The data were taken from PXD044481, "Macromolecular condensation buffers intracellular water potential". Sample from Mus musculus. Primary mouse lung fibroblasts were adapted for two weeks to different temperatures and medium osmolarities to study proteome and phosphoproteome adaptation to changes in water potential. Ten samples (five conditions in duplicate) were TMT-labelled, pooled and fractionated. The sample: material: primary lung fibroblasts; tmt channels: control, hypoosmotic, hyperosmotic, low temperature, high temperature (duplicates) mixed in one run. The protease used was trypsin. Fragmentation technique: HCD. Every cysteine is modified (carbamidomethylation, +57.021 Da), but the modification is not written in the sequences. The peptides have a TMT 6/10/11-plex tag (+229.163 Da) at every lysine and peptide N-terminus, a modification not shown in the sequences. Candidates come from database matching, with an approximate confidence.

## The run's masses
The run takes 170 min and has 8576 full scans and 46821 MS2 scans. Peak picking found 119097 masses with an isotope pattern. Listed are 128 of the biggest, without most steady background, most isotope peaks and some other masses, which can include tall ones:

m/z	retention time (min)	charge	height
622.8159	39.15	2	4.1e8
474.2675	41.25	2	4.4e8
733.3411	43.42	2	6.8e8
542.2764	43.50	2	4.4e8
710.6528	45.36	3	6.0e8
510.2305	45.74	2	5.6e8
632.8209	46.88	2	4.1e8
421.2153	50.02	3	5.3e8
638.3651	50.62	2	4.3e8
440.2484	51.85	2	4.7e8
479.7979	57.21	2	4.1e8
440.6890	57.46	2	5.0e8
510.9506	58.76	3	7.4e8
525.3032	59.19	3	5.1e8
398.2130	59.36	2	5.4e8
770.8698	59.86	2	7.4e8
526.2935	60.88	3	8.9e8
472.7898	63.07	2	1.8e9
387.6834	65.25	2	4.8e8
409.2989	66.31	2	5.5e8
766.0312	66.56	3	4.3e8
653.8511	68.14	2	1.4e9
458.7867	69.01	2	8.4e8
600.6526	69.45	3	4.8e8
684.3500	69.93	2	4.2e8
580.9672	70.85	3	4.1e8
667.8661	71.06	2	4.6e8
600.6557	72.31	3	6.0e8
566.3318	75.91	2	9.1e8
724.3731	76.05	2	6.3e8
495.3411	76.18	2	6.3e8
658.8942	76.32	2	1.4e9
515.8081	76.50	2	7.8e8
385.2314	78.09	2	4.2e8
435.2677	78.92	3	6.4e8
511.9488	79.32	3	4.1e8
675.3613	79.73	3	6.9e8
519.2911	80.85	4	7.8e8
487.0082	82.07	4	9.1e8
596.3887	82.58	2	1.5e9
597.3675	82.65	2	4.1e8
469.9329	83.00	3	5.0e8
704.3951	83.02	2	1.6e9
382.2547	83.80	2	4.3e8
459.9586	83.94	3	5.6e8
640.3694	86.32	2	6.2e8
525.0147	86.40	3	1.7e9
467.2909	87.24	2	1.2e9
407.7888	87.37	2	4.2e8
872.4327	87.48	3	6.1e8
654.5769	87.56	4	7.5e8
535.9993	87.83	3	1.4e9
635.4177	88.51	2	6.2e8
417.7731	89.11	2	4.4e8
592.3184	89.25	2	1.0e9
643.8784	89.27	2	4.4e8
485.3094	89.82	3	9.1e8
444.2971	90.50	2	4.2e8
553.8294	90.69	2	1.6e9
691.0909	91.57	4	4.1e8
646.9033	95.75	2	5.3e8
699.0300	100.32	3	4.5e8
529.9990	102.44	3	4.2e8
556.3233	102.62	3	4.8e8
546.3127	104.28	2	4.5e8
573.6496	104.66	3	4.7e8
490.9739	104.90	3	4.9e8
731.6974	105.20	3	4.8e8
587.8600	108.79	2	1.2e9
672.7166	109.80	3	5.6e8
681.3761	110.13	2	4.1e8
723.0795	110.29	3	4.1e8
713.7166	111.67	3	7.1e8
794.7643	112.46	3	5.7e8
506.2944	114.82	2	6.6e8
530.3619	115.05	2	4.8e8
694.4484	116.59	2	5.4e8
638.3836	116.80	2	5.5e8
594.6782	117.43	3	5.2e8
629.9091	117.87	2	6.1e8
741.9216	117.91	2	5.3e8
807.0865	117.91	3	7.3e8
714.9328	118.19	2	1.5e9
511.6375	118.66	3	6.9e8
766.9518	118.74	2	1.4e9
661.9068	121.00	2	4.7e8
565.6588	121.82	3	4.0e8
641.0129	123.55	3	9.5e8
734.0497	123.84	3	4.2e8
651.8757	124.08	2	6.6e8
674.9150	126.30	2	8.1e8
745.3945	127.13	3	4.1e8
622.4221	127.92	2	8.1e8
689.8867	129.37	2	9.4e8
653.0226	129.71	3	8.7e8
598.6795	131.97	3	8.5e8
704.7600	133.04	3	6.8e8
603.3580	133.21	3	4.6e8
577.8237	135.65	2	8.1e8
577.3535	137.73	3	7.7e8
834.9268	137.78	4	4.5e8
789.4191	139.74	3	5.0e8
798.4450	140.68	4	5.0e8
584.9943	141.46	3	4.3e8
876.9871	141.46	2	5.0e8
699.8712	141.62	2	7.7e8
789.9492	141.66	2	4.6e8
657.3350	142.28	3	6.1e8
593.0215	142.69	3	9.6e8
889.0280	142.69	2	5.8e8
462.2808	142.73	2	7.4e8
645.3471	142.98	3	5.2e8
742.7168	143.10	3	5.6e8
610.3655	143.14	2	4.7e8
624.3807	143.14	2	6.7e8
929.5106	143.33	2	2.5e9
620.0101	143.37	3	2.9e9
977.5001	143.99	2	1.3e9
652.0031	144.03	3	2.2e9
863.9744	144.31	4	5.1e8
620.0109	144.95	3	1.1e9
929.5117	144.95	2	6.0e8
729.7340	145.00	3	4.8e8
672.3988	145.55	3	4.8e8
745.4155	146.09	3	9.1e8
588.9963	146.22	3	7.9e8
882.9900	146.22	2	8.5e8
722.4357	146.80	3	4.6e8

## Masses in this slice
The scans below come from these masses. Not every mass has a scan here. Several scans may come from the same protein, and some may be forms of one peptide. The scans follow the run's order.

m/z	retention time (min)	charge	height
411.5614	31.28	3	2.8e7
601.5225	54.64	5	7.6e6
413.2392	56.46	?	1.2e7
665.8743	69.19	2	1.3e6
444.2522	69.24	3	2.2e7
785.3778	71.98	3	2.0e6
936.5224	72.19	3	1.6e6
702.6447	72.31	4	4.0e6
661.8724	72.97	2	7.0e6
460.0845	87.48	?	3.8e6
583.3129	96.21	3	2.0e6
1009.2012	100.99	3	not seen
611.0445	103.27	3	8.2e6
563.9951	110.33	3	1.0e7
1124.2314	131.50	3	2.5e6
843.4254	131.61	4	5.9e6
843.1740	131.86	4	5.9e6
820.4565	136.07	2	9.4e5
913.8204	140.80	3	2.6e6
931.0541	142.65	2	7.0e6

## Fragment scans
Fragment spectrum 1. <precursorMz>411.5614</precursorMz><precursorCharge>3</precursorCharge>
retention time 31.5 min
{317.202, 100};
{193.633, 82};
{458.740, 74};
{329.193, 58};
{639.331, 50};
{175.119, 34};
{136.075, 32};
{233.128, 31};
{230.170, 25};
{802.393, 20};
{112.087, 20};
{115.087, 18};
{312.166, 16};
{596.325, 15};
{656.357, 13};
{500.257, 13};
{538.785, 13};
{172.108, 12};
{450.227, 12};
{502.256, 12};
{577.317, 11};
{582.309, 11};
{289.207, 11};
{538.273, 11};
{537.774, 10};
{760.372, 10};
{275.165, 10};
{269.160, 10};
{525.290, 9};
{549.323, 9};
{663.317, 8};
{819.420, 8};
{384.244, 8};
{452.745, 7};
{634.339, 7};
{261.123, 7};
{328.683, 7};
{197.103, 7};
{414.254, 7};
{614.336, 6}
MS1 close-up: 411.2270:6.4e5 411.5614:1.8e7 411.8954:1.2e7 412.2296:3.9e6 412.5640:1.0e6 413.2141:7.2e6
Top candidate: SPYGGGRPGR
Conf.: secure, 99%
Protein: Small ribosomal subunit protein uS4 (Rps9, Q6ZWN5)
Ions assigned:
| m/z | ion |
|---|---|
| 317.20 | b1 |
| 458.74 | y9(2+) |
| 329.19 | y3 |
| 639.33 | y7-NH3 |
| 175.12 | y1 |
| 136.08 | imm(Y) |
| 233.13 | int(PY-CO) |
| 230.17 | tag ion |
| 802.39 | y8-NH3 |
| 112.09 | imm(R-NH3) |
| 312.17 | y3-NH3 |
| 656.36 | y7 |
| 450.23 | y9-NH3(2+) |
| 577.32 | b3 |
| 582.31 | y6-NH3 |
| 289.21 | a1 |
| 525.29 | y5-NH3 |
| 549.32 | a3 |
| 819.42 | y8 |
| 452.75 | b7(2+) |
| 634.34 | b4 |
| 261.12 | int(PY) |
| 328.68 | y7(2+) |
| 414.25 | b2 |

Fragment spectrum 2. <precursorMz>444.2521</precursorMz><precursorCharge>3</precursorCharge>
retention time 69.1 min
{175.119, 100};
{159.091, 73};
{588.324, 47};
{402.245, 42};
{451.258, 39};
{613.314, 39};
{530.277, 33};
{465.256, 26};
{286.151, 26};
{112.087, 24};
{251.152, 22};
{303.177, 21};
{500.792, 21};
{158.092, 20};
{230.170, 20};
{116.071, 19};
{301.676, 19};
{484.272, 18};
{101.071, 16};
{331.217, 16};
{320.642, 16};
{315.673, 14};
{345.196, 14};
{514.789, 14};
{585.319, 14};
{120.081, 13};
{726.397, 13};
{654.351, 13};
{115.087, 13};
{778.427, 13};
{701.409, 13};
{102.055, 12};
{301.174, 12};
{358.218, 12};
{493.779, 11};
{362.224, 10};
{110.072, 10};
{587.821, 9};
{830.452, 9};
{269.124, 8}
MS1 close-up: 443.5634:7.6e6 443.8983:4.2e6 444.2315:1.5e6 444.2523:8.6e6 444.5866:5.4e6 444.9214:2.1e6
Top candidate: DRELWVQR
Conf.: secure, 99%
Protein: Ubiquitin-fold modifier-conjugating enzyme 1 (Ufc1, Q9CR09)
Ions assigned:
| m/z | ion |
|---|---|
| 175.12 | y1 |
| 159.09 | imm(W) |
| 588.32 | y4 |
| 402.25 | y3 |
| 613.31 | b3-NH3 |
| 465.26 | b5(2+) |
| 286.15 | y2-NH3 |
| 112.09 | imm(R-NH3) |
| 251.15 | b2(2+) |
| 303.18 | y2 |
| 158.09 | y1-NH3 |
| 230.17 | tag ion |
| 484.27 | b2-NH3 |
| 101.07 | imm(Q) |
| 315.67 | b3(2+) |
| 345.20 | b1 |
| 514.79 | b6(2+) |
| 726.40 | b4-NH3 |
| 701.41 | y5 |
| 102.06 | imm(E) |
| 493.78 | y7(2+) |
| 830.45 | y6 |

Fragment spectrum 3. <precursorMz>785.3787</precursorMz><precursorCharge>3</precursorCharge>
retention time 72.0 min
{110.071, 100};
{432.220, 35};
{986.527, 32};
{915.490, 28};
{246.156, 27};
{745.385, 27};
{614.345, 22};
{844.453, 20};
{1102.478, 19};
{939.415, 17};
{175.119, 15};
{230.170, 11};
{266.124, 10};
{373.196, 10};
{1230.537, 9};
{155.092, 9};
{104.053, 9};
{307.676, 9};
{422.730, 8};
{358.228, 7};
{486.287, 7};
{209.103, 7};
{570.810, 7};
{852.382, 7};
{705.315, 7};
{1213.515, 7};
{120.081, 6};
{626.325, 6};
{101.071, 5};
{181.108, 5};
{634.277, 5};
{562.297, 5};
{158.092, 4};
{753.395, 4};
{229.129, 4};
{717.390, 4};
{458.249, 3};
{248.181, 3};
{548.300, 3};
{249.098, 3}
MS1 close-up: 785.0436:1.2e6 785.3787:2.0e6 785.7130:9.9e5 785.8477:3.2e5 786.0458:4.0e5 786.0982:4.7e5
Top candidate: QQQMVAAHQYSFASDGEAR selected as M+1
Conf.: secure, 99%
Protein: Tensin-3 (Tns3, Q5SSZ5)
Ions assigned:
| m/z | ion |
|---|---|
| 110.07 | imm(H) |
| 432.22 | y4 |
| 986.53 | b7 |
| 915.49 | b6 |
| 246.16 | y2 |
| 745.39 | b4 |
| 614.35 | b3 |
| 844.45 | b5 |
| 1102.48 | y10 |
| 939.42 | y9 |
| 175.12 | y1 |
| 230.17 | tag ion |
| 266.12 | int(HQ) |
| 1230.54 | y11 |
| 104.05 | imm(M) |
| 358.23 | b1 |
| 486.29 | b2 |
| 209.10 | int(AH) |
| 852.38 | y8 |
| 705.32 | y7 |
| 1213.52 | y11-NH3 |
| 120.08 | imm(F) |
| 626.33 | b9(2+) |
| 101.07 | imm(Q) |
| 181.11 | int(AH-CO) |
| 634.28 | y6 |
| 562.30 | b8(2+) |
| 158.09 | y1-NH3 |
| 229.13 | y2-NH3 |
| 717.39 | a4 |

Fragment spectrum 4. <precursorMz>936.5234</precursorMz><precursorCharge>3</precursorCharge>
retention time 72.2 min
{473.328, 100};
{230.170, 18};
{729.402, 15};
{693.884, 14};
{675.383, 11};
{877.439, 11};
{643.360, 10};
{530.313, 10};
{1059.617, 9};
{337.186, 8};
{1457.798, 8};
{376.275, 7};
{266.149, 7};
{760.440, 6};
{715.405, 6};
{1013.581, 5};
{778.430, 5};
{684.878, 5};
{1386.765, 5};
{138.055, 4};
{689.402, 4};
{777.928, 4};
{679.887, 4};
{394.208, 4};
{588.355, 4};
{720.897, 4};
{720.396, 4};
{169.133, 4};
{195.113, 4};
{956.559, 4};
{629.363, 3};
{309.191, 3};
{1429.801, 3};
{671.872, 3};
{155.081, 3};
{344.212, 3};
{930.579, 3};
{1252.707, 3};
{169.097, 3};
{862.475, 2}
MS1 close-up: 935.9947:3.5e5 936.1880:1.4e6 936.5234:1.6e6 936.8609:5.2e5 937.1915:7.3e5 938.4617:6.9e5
Top candidate: NQTKEPETAPPAAGPVATDPK selected as M+1
Conf.: secure, 99%
Protein: UPF0235 protein C15orf40 homolog (Q9CRC3)
Ions assigned:
| m/z | ion |
|---|---|
| 473.33 | y2 |
| 230.17 | tag ion |
| 729.40 | b9(2+) |
| 693.88 | b8(2+) |
| 675.38 | y12(2+) |
| 643.36 | b7(2+) |
| 530.31 | b5(2+) |
| 1059.62 | b5 |
| 337.19 | int(APPA) |
| 1457.80 | b9 |
| 376.28 | y1 |
| 266.15 | int(APP) |
| 760.44 | y5 |
| 1013.58 | y8 |
| 778.43 | b10(2+) 13C |
| 684.88 | b8-H2O(2+) |
| 1386.77 | b8 |
| 689.40 | y4 |
| 777.93 | b10(2+) |
| 394.21 | int(PPAAG) |
| 588.36 | y3 |
| 720.90 | b9-H2O(2+) 13C |
| 720.40 | b9-H2O(2+) |
| 195.11 | int(PP) |
| 956.56 | y7 |
| 1429.80 | a9 |
| 155.08 | int(GP) |
| 344.21 | b1 |
| 930.58 | b4 |
| 1252.71 | y11 |
| 169.10 | int(AP) |

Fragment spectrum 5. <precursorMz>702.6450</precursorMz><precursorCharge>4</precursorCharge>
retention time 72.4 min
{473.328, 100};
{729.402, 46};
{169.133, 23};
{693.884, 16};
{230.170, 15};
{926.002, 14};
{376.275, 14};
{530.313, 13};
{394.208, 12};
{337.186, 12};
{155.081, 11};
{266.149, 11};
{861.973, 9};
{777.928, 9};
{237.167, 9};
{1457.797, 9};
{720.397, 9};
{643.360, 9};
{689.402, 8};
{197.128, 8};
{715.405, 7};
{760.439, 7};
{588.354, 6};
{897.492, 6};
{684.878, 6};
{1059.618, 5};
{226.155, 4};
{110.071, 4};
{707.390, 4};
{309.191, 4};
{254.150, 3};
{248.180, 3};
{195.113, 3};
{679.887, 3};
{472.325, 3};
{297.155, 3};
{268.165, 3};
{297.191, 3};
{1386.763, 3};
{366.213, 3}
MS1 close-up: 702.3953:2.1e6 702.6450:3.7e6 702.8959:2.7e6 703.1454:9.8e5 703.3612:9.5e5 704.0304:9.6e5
Top candidate: NQTKEPETAPPAAGPVATDPK selected as M+1
Conf.: secure, 99%
Protein: UPF0235 protein C15orf40 homolog (Q9CRC3)
Ions assigned:
| m/z | ion |
|---|---|
| 473.33 | y2 |
| 729.40 | b9(2+) |
| 169.13 | int(PV-CO) |
| 693.88 | b8(2+) |
| 230.17 | tag ion |
| 926.00 | b14(2+) |
| 376.28 | y1 |
| 530.31 | b5(2+) |
| 394.21 | int(PPAAG) |
| 337.19 | int(APPA) |
| 155.08 | int(GP) |
| 266.15 | int(APP) |
| 861.97 | b12(2+) |
| 777.93 | b10(2+) |
| 237.17 | y2(2+) |
| 1457.80 | b9 |
| 720.40 | b9-H2O(2+) |
| 643.36 | b7(2+) |
| 689.40 | y4 |
| 197.13 | int(PV) |
| 760.44 | y5 |
| 588.35 | y3 |
| 897.49 | b13(2+) |
| 684.88 | b8-H2O(2+) |
| 1059.62 | b5 |
| 254.15 | int(GPV) |
| 195.11 | int(PP) |
| 297.16 | int(PAAG) |
| 268.17 | int(PVA) |
| 1386.76 | b8 |

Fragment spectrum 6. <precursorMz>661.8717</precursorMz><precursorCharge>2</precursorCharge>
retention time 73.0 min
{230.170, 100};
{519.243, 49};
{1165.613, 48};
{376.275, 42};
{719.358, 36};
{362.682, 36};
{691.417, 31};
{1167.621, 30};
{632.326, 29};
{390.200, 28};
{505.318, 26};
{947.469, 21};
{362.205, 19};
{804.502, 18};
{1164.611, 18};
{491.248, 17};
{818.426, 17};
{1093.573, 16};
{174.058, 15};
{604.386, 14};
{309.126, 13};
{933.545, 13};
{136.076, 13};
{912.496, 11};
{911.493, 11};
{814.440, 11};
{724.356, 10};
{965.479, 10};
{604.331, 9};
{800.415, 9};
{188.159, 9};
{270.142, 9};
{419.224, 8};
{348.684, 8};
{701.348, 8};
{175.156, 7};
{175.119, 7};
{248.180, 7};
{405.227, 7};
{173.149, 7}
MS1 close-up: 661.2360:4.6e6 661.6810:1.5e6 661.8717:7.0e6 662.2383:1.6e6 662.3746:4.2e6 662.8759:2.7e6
Top candidate: CELSVEK
Conf.: secure, 99%
Protein: Geranylgeranyl transferase type-2 subunit alpha (Rabggta, Q9JHK4)
Ions assigned:
| m/z | ion |
|---|---|
| 230.17 | tag ion |
| 519.24 | b2 |
| 376.28 | y1 |
| 719.36 | b4 |
| 691.42 | y4 |
| 632.33 | b3 |
| 390.20 | b1 |
| 505.32 | y2 |
| 947.47 | b6 |
| 362.21 | a1 |
| 804.50 | y5 |
| 491.25 | a2 |
| 818.43 | b5 |
| 604.39 | y3 |
| 933.55 | y6 |
| 604.33 | a3 |
| 800.42 | b5-H2O |
| 701.35 | b4-H2O |

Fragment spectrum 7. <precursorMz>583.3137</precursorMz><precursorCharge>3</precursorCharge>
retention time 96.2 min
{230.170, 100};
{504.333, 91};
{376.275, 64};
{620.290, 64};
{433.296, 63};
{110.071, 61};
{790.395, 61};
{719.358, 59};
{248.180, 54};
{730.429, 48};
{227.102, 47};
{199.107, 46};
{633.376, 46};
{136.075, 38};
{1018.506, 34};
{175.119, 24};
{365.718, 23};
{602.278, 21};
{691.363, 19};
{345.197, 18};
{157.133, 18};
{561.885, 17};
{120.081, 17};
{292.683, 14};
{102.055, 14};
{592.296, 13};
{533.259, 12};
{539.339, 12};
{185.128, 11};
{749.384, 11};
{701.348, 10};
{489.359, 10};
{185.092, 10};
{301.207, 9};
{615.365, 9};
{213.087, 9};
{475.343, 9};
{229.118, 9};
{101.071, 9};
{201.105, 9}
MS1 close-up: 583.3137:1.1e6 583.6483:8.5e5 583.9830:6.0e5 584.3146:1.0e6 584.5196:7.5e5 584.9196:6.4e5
Top candidate: DMGSVALDPEAGK
Conf.: secure, 99%
Protein: GPN-loop GTPase 1 (Gpn1, Q8VCE2)
Ions assigned:
| m/z | ion |
|---|---|
| 230.17 | tag ion |
| 504.33 | y3 |
| 376.28 | y1 |
| 620.29 | b4 |
| 433.30 | y2 |
| 790.40 | b6 |
| 719.36 | b5 |
| 730.43 | y5 |
| 227.10 | int(PE) |
| 199.11 | int(PE-CO) |
| 633.38 | y4 |
| 1018.51 | b8 |
| 365.72 | y5(2+) |
| 602.28 | b4-H2O |
| 691.36 | a5 |
| 345.20 | b1 |
| 157.13 | int(AL-CO) |
| 102.06 | imm(E) |
| 592.30 | a4 |
| 533.26 | b3 |
| 185.13 | int(AL) |
| 701.35 | b5-H2O |
| 185.09 | int(DP-CO) |
| 615.37 | y4-H2O |
| 213.09 | int(DP) |
| 229.12 | int(LD) |

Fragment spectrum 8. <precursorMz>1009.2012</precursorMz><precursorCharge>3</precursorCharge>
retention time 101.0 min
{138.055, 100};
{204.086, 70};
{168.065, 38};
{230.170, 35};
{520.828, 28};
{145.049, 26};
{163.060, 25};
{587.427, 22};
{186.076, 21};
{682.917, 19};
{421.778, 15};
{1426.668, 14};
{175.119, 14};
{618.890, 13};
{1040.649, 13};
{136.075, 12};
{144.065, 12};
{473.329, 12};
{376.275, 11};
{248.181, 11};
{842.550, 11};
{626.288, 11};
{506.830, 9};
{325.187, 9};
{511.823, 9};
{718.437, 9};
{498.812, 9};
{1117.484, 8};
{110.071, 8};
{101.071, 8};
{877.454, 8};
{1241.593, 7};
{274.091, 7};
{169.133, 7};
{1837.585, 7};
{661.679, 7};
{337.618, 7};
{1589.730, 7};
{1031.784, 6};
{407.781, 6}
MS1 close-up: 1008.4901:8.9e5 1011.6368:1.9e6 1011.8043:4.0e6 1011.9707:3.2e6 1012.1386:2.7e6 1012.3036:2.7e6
Top candidate: KPSAPTPVQAYGQSNYSTQTWVR selected as M+1
Conf.: probable, 90%
Protein: Tensin-3 (Tns3, Q5SSZ5)
Ions assigned:
| m/z | ion |
|---|---|
| 230.17 | tag ion |
| 520.83 | b6(2+) |
| 587.43 | b1 |
| 682.92 | b9(2+) |
| 421.78 | b4(2+) |
| 1426.67 | y12 |
| 175.12 | y1 |
| 618.89 | b8(2+) |
| 1040.65 | b6 |
| 136.08 | imm(Y) |
| 842.55 | b4 |
| 325.19 | int(PVQ) |
| 511.82 | b6-H2O(2+) |
| 718.44 | b10(2+) |
| 101.07 | imm(Q) |
| 877.45 | y7 |
| 1241.59 | y10 |
| 1589.73 | y13 |

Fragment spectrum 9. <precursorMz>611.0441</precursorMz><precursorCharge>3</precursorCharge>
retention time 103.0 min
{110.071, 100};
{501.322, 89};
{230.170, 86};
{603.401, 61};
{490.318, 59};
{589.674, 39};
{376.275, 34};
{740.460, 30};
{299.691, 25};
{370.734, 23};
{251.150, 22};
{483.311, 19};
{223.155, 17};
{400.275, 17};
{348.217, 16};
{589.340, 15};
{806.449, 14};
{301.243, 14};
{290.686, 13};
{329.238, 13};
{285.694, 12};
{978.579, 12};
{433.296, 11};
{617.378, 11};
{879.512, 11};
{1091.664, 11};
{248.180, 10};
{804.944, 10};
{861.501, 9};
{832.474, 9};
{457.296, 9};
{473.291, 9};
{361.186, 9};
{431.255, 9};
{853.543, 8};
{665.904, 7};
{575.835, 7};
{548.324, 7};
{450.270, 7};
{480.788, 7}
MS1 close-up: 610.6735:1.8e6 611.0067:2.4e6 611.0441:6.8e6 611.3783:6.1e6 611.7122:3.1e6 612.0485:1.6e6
Top candidate: VATPPPSVLHLNK
Conf.: secure, 99%
Protein: Tensin-3 (Tns3, Q5SSZ5)
Ions assigned:
| m/z | ion |
|---|---|
| 110.07 | imm(H) |
| 501.32 | b3 |
| 230.17 | tag ion |
| 603.40 | y3 |
| 490.32 | y2 |
| 376.28 | y1 |
| 740.46 | y4 |
| 370.73 | y4(2+) |
| 251.15 | int(LH) |
| 483.31 | b3-H2O |
| 223.16 | int(LH-CO) |
| 400.28 | b2 |
| 301.24 | a1 |
| 329.24 | b1 |
| 978.58 | b8 |
| 617.38 | y9(2+) |
| 879.51 | b7 |
| 1091.66 | b9 |
| 861.50 | b7-H2O |
| 473.29 | y2-NH3 |
| 853.54 | y5 |
| 665.90 | y10(2+) |

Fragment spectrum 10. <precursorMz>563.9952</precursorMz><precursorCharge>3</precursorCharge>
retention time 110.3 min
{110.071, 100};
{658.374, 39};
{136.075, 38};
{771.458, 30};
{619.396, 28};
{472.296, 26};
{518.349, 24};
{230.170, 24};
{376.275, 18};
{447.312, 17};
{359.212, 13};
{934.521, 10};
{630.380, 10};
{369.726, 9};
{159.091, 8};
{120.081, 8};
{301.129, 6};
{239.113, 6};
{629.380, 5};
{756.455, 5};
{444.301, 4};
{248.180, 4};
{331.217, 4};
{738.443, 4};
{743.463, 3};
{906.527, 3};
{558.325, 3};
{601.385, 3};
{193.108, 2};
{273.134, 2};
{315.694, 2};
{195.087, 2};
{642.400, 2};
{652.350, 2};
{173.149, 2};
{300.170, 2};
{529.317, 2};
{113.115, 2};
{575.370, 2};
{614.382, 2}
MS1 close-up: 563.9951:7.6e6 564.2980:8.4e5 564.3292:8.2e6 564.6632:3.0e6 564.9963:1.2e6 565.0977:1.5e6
Top candidate: ELWLYHTAAK
Conf.: secure, 99%
Protein: Volume-regulated anion channel subunit LRRC8A (Lrrc8a, Q80WG5)
Ions assigned:
| m/z | ion |
|---|---|
| 110.07 | imm(H) |
| 658.37 | b3 |
| 136.08 | imm(Y) |
| 771.46 | b4 |
| 619.40 | y4 |
| 472.30 | b2 |
| 518.35 | y3 |
| 230.17 | tag ion |
| 376.28 | y1 |
| 447.31 | y2 |
| 359.21 | b1 |
| 934.52 | b5 |
| 630.38 | a3 |
| 369.73 | y5-H2O(2+) |
| 159.09 | imm(W) |
| 301.13 | int(YH) |
| 239.11 | int(HT) |
| 756.46 | y5 |
| 444.30 | a2 |
| 331.22 | a1 |
| 738.44 | y5-H2O |
| 743.46 | a4 |
| 906.53 | a5 |
| 558.33 | p-NH3(3+) |
| 601.39 | y4-H2O |
| 273.13 | int(YH-CO) |
| 300.17 | int(LW) |

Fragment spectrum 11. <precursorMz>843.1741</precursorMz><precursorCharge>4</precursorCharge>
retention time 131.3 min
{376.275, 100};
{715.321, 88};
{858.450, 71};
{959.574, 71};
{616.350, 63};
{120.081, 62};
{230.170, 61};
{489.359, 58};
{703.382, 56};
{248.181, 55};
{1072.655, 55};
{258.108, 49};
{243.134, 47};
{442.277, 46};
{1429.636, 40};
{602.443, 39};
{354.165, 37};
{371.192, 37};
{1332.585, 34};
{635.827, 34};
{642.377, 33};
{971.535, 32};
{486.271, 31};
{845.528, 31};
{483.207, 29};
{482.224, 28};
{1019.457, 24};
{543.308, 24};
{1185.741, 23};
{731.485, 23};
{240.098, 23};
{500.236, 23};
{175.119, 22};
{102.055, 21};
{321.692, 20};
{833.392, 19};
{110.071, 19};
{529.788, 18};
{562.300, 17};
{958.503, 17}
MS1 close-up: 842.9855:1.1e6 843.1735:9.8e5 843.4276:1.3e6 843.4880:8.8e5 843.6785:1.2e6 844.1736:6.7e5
Top candidate: QNAVTDLSTEAVGVAIAAPPSEGEANAELCR
Conf.: probable, 90%
Protein: UPF0235 protein C15orf40 homolog (Q9CRC3)
Ions assigned:
| m/z | ion |
|---|---|
| 715.32 | y13(2+) |
| 858.45 | b6 |
| 230.17 | tag ion |
| 258.11 | int(GEA) |
| 1429.64 | y13 |
| 1332.59 | y12 |
| 642.38 | b4 |
| 971.54 | b7 |
| 1019.46 | y9 |
| 543.31 | b3 |
| 240.10 | int(GEA-H2O) |
| 175.12 | y1 |
| 102.06 | imm(E) |
| 833.39 | y7 |

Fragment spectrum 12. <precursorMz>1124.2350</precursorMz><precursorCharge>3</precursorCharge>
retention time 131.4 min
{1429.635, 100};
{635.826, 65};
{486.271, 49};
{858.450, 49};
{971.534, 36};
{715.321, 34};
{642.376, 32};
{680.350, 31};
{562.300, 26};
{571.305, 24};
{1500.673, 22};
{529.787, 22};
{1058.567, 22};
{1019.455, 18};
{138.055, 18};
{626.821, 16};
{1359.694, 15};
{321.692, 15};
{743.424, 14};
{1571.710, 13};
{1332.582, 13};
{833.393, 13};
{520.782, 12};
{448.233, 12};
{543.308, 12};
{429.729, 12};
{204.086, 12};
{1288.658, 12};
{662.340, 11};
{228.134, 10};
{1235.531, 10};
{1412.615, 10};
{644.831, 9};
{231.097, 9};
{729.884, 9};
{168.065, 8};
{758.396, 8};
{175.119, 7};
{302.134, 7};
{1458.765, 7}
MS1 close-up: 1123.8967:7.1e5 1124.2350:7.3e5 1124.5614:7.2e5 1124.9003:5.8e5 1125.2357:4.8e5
Top candidate: QNAVTDLSTEAVGVAIAAPPSEGEANAELCR selected as M+1
Conf.: secure, 99%
Protein: UPF0235 protein C15orf40 homolog (Q9CRC3)
Ions assigned:
| m/z | ion |
|---|---|
| 1429.64 | y13 |
| 858.45 | b6 |
| 971.53 | b7 |
| 715.32 | y13(2+) |
| 642.38 | b4 |
| 1500.67 | y14 |
| 1058.57 | b8 |
| 1019.46 | y9 |
| 1359.69 | b11 |
| 743.42 | b5 |
| 1571.71 | y15 |
| 1332.58 | y12 |
| 833.39 | y7 |
| 448.23 | y3 |
| 543.31 | b3 |
| 1288.66 | b10 |
| 228.13 | int(AVG) |
| 1235.53 | y11 |
| 1412.62 | y13-NH3 |
| 231.10 | int(TE) |
| 175.12 | y1 |
| 302.13 | int(TEA) |
| 1458.77 | b12 |

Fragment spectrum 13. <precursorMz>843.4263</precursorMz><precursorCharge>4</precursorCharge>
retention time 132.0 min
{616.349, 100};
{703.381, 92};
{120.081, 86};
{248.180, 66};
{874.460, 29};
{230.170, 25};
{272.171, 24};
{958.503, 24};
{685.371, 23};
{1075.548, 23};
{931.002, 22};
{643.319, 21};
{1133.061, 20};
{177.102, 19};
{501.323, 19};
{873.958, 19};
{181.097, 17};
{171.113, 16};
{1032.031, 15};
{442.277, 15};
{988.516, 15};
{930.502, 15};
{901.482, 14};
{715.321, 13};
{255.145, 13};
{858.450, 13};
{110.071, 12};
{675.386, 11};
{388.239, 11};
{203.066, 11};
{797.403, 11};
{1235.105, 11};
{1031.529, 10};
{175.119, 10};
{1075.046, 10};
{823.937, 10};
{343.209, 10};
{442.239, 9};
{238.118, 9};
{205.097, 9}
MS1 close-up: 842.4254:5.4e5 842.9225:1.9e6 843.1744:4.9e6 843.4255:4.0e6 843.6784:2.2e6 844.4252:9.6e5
Top candidate: SAVTDPDLGHDGRVSSHCELESSSELK
Conf.: uncertain, 40%
Lower-ranked matches: QNAVTDLSTEAVGVAIAAPPSEGEANAELCR selected as M+1 (outside chance, 20%)
More than one sequence is compatible with the scan.
Ions assigned for the leading candidate:
| m/z | ion |
|---|---|
| 703.38 | b5 |
| 230.17 | tag ion |
| 685.37 | b5-H2O |
| 110.07 | imm(H) |
| 675.39 | a5 |
| 388.24 | b2 |

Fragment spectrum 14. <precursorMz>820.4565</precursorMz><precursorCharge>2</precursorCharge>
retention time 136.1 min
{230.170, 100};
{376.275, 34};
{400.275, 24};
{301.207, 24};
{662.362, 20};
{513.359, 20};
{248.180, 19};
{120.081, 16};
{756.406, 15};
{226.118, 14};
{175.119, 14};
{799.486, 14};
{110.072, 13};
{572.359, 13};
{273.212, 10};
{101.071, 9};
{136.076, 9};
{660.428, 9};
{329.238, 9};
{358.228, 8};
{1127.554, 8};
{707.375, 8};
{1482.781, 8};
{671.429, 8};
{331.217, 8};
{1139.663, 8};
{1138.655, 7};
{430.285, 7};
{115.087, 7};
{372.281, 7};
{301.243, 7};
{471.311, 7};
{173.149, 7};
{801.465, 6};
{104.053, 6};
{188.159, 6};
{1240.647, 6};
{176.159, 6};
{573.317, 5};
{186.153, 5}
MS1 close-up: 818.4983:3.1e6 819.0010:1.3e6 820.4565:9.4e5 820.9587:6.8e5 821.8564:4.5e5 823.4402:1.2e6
Top candidate: AVLFCLSEDK
Conf.: secure, 99%
Protein: Cofilin-1 (Cfl1, P18760)
Ions assigned:
| m/z | ion |
|---|---|
| 230.17 | tag ion |
| 376.28 | y1 |
| 400.28 | b2 |
| 301.21 | b1 |
| 513.36 | b3 |
| 120.08 | imm(F) |
| 273.21 | a1 |
| 660.43 | b4 |
| 1127.55 | y7 |
| 707.38 | y4 |
| 372.28 | a2 |
| 1240.65 | y8 |

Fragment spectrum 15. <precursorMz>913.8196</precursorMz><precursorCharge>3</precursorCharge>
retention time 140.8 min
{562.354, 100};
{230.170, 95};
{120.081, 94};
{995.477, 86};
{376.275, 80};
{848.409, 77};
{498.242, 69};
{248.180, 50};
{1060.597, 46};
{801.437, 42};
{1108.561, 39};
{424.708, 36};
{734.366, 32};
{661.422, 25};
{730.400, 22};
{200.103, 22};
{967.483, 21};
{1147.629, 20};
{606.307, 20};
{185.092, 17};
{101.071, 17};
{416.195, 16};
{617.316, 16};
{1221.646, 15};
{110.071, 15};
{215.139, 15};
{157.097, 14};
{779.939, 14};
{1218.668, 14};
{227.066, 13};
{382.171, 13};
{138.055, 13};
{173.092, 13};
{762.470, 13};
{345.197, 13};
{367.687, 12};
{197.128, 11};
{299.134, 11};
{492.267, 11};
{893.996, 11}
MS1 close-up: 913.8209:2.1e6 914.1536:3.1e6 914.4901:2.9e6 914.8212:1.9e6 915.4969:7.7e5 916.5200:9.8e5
Top candidate: DFNQNFILTAQASPSNTVWK
Conf.: secure, 99%
Protein: NTF2-related export protein 1 (Nxt1, Q9QZV9)
Ions assigned:
| m/z | ion |
|---|---|
| 562.35 | y2 |
| 230.17 | tag ion |
| 120.08 | imm(F) |
| 995.48 | b6 |
| 376.28 | y1 |
| 848.41 | b5 |
| 1060.60 | y7 |
| 1108.56 | b7 |
| 734.37 | b4 |
| 661.42 | y3 |
| 200.10 | int(AQ) |
| 967.48 | a6 |
| 1147.63 | y8 |
| 606.31 | b3 |
| 185.09 | int(SP) |
| 101.07 | imm(Q) |
| 1221.65 | b8 |
| 215.14 | int(LT) |
| 157.10 | int(SP-CO) |
| 1218.67 | y9 |
| 173.09 | int(TA) |
| 762.47 | y4 |
| 345.20 | b1 |
| 197.13 | int(LT-H2O) |
| 299.13 | int(PSN) |
| 492.27 | b2 |

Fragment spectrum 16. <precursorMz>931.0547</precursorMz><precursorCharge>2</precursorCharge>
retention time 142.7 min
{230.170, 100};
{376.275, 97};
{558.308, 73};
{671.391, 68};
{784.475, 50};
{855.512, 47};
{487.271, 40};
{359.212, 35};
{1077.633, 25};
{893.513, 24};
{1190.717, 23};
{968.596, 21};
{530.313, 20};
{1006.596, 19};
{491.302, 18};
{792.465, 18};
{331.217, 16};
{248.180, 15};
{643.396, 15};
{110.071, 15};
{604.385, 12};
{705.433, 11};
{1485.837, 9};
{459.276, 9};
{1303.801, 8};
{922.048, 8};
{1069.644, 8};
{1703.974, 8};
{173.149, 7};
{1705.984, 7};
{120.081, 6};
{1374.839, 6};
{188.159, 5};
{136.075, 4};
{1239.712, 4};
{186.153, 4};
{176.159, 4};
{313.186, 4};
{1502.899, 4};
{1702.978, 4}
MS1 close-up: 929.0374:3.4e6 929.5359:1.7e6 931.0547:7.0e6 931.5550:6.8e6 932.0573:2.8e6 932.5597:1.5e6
Top candidate: EQAILALTSTLDK
Conf.: secure, 99%
Protein: Protein OS-9 (Os9, Q8K2C7)
Ions assigned:
| m/z | ion |
|---|---|
| 230.17 | tag ion |
| 376.28 | y1 |
| 558.31 | b3 |
| 671.39 | b4 |
| 784.48 | b5 |
| 855.51 | b6 |
| 487.27 | b2 |
| 359.21 | b1 |
| 1077.63 | y8 |
| 893.51 | y6 |
| 1190.72 | y9 |
| 968.60 | b7 |
| 530.31 | a3 |
| 1006.60 | y7 |
| 491.30 | y2 |
| 792.47 | y5 |
| 331.22 | a1 |
| 643.40 | y10-H2O(2+) |
| 604.39 | y3 |
| 705.43 | y4 |
| 1485.84 | b12 |
| 459.28 | a2 |
| 1303.80 | y10 |
| 922.05 | p-H2O(2+) |
| 1069.64 | b8 |
| 1374.84 | y11 |
| 1239.71 | b10-H2O |
| 313.19 | int(QAI) |
| 1502.90 | y12 |

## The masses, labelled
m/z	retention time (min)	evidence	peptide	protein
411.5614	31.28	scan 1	SPYGGGRPGR	Rps9
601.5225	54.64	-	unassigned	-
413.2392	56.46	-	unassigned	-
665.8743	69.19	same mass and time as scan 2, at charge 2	DRELWVQR	Ufc1
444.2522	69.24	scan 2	DRELWVQR	Ufc1
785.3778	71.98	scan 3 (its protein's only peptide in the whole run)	QQQMVAAHQYSFASDGEAR selected as M+1	Tns3 (rests on one peptide)
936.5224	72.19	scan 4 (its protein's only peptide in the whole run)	NQTKEPETAPPAAGPVATDPK selected as M+1	UPF0235 protein C15orf40 homolog (Q9CRC3) (rests on one peptide)
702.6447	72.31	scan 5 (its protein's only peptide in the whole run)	NQTKEPETAPPAAGPVATDPK selected as M+1	UPF0235 protein C15orf40 homolog (Q9CRC3) (rests on one peptide)
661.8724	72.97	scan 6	CELSVEK	Rabggta
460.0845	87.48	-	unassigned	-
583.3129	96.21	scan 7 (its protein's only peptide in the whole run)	DMGSVALDPEAGK	Gpn1 (rests on one peptide)
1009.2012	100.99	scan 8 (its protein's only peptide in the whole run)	KPSAPTPVQAYGQSNYSTQTWVR selected as M+1	Tns3 (rests on one peptide)
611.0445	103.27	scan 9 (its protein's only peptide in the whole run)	VATPPPSVLHLNK	Tns3 (rests on one peptide)
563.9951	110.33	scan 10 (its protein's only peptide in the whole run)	ELWLYHTAAK	Lrrc8a (rests on one peptide)
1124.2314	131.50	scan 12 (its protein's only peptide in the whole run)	QNAVTDLSTEAVGVAIAAPPSEGEANAELCR selected as M+1	UPF0235 protein C15orf40 homolog (Q9CRC3) (rests on one peptide)
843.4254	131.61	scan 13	SAVTDPDLGHDGRVSSHCELESSSELK (only a guess)	-
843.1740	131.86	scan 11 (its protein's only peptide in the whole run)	QNAVTDLSTEAVGVAIAAPPSEGEANAELCR	UPF0235 protein C15orf40 homolog (Q9CRC3) (rests on one peptide)
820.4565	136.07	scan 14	AVLFCLSEDK	Cfl1
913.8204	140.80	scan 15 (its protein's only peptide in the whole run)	DFNQNFILTAQASPSNTVWK	Nxt1 (rests on one peptide)
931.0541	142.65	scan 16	EQAILALTSTLDK	Os9

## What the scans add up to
- Scans 3, 8 and 9: 3 peptides of Tensin-3 (Tns3, Q5SSZ5). These scans cover residues 569-610 and 1207-1219 of its 1440 residues.
- Scans 4, 5, 11 and 12: 2 peptides of UPF0235 protein C15orf40 homolog (Q9CRC3). These scans cover residues 13-33 and 48-78 of its 126 residues.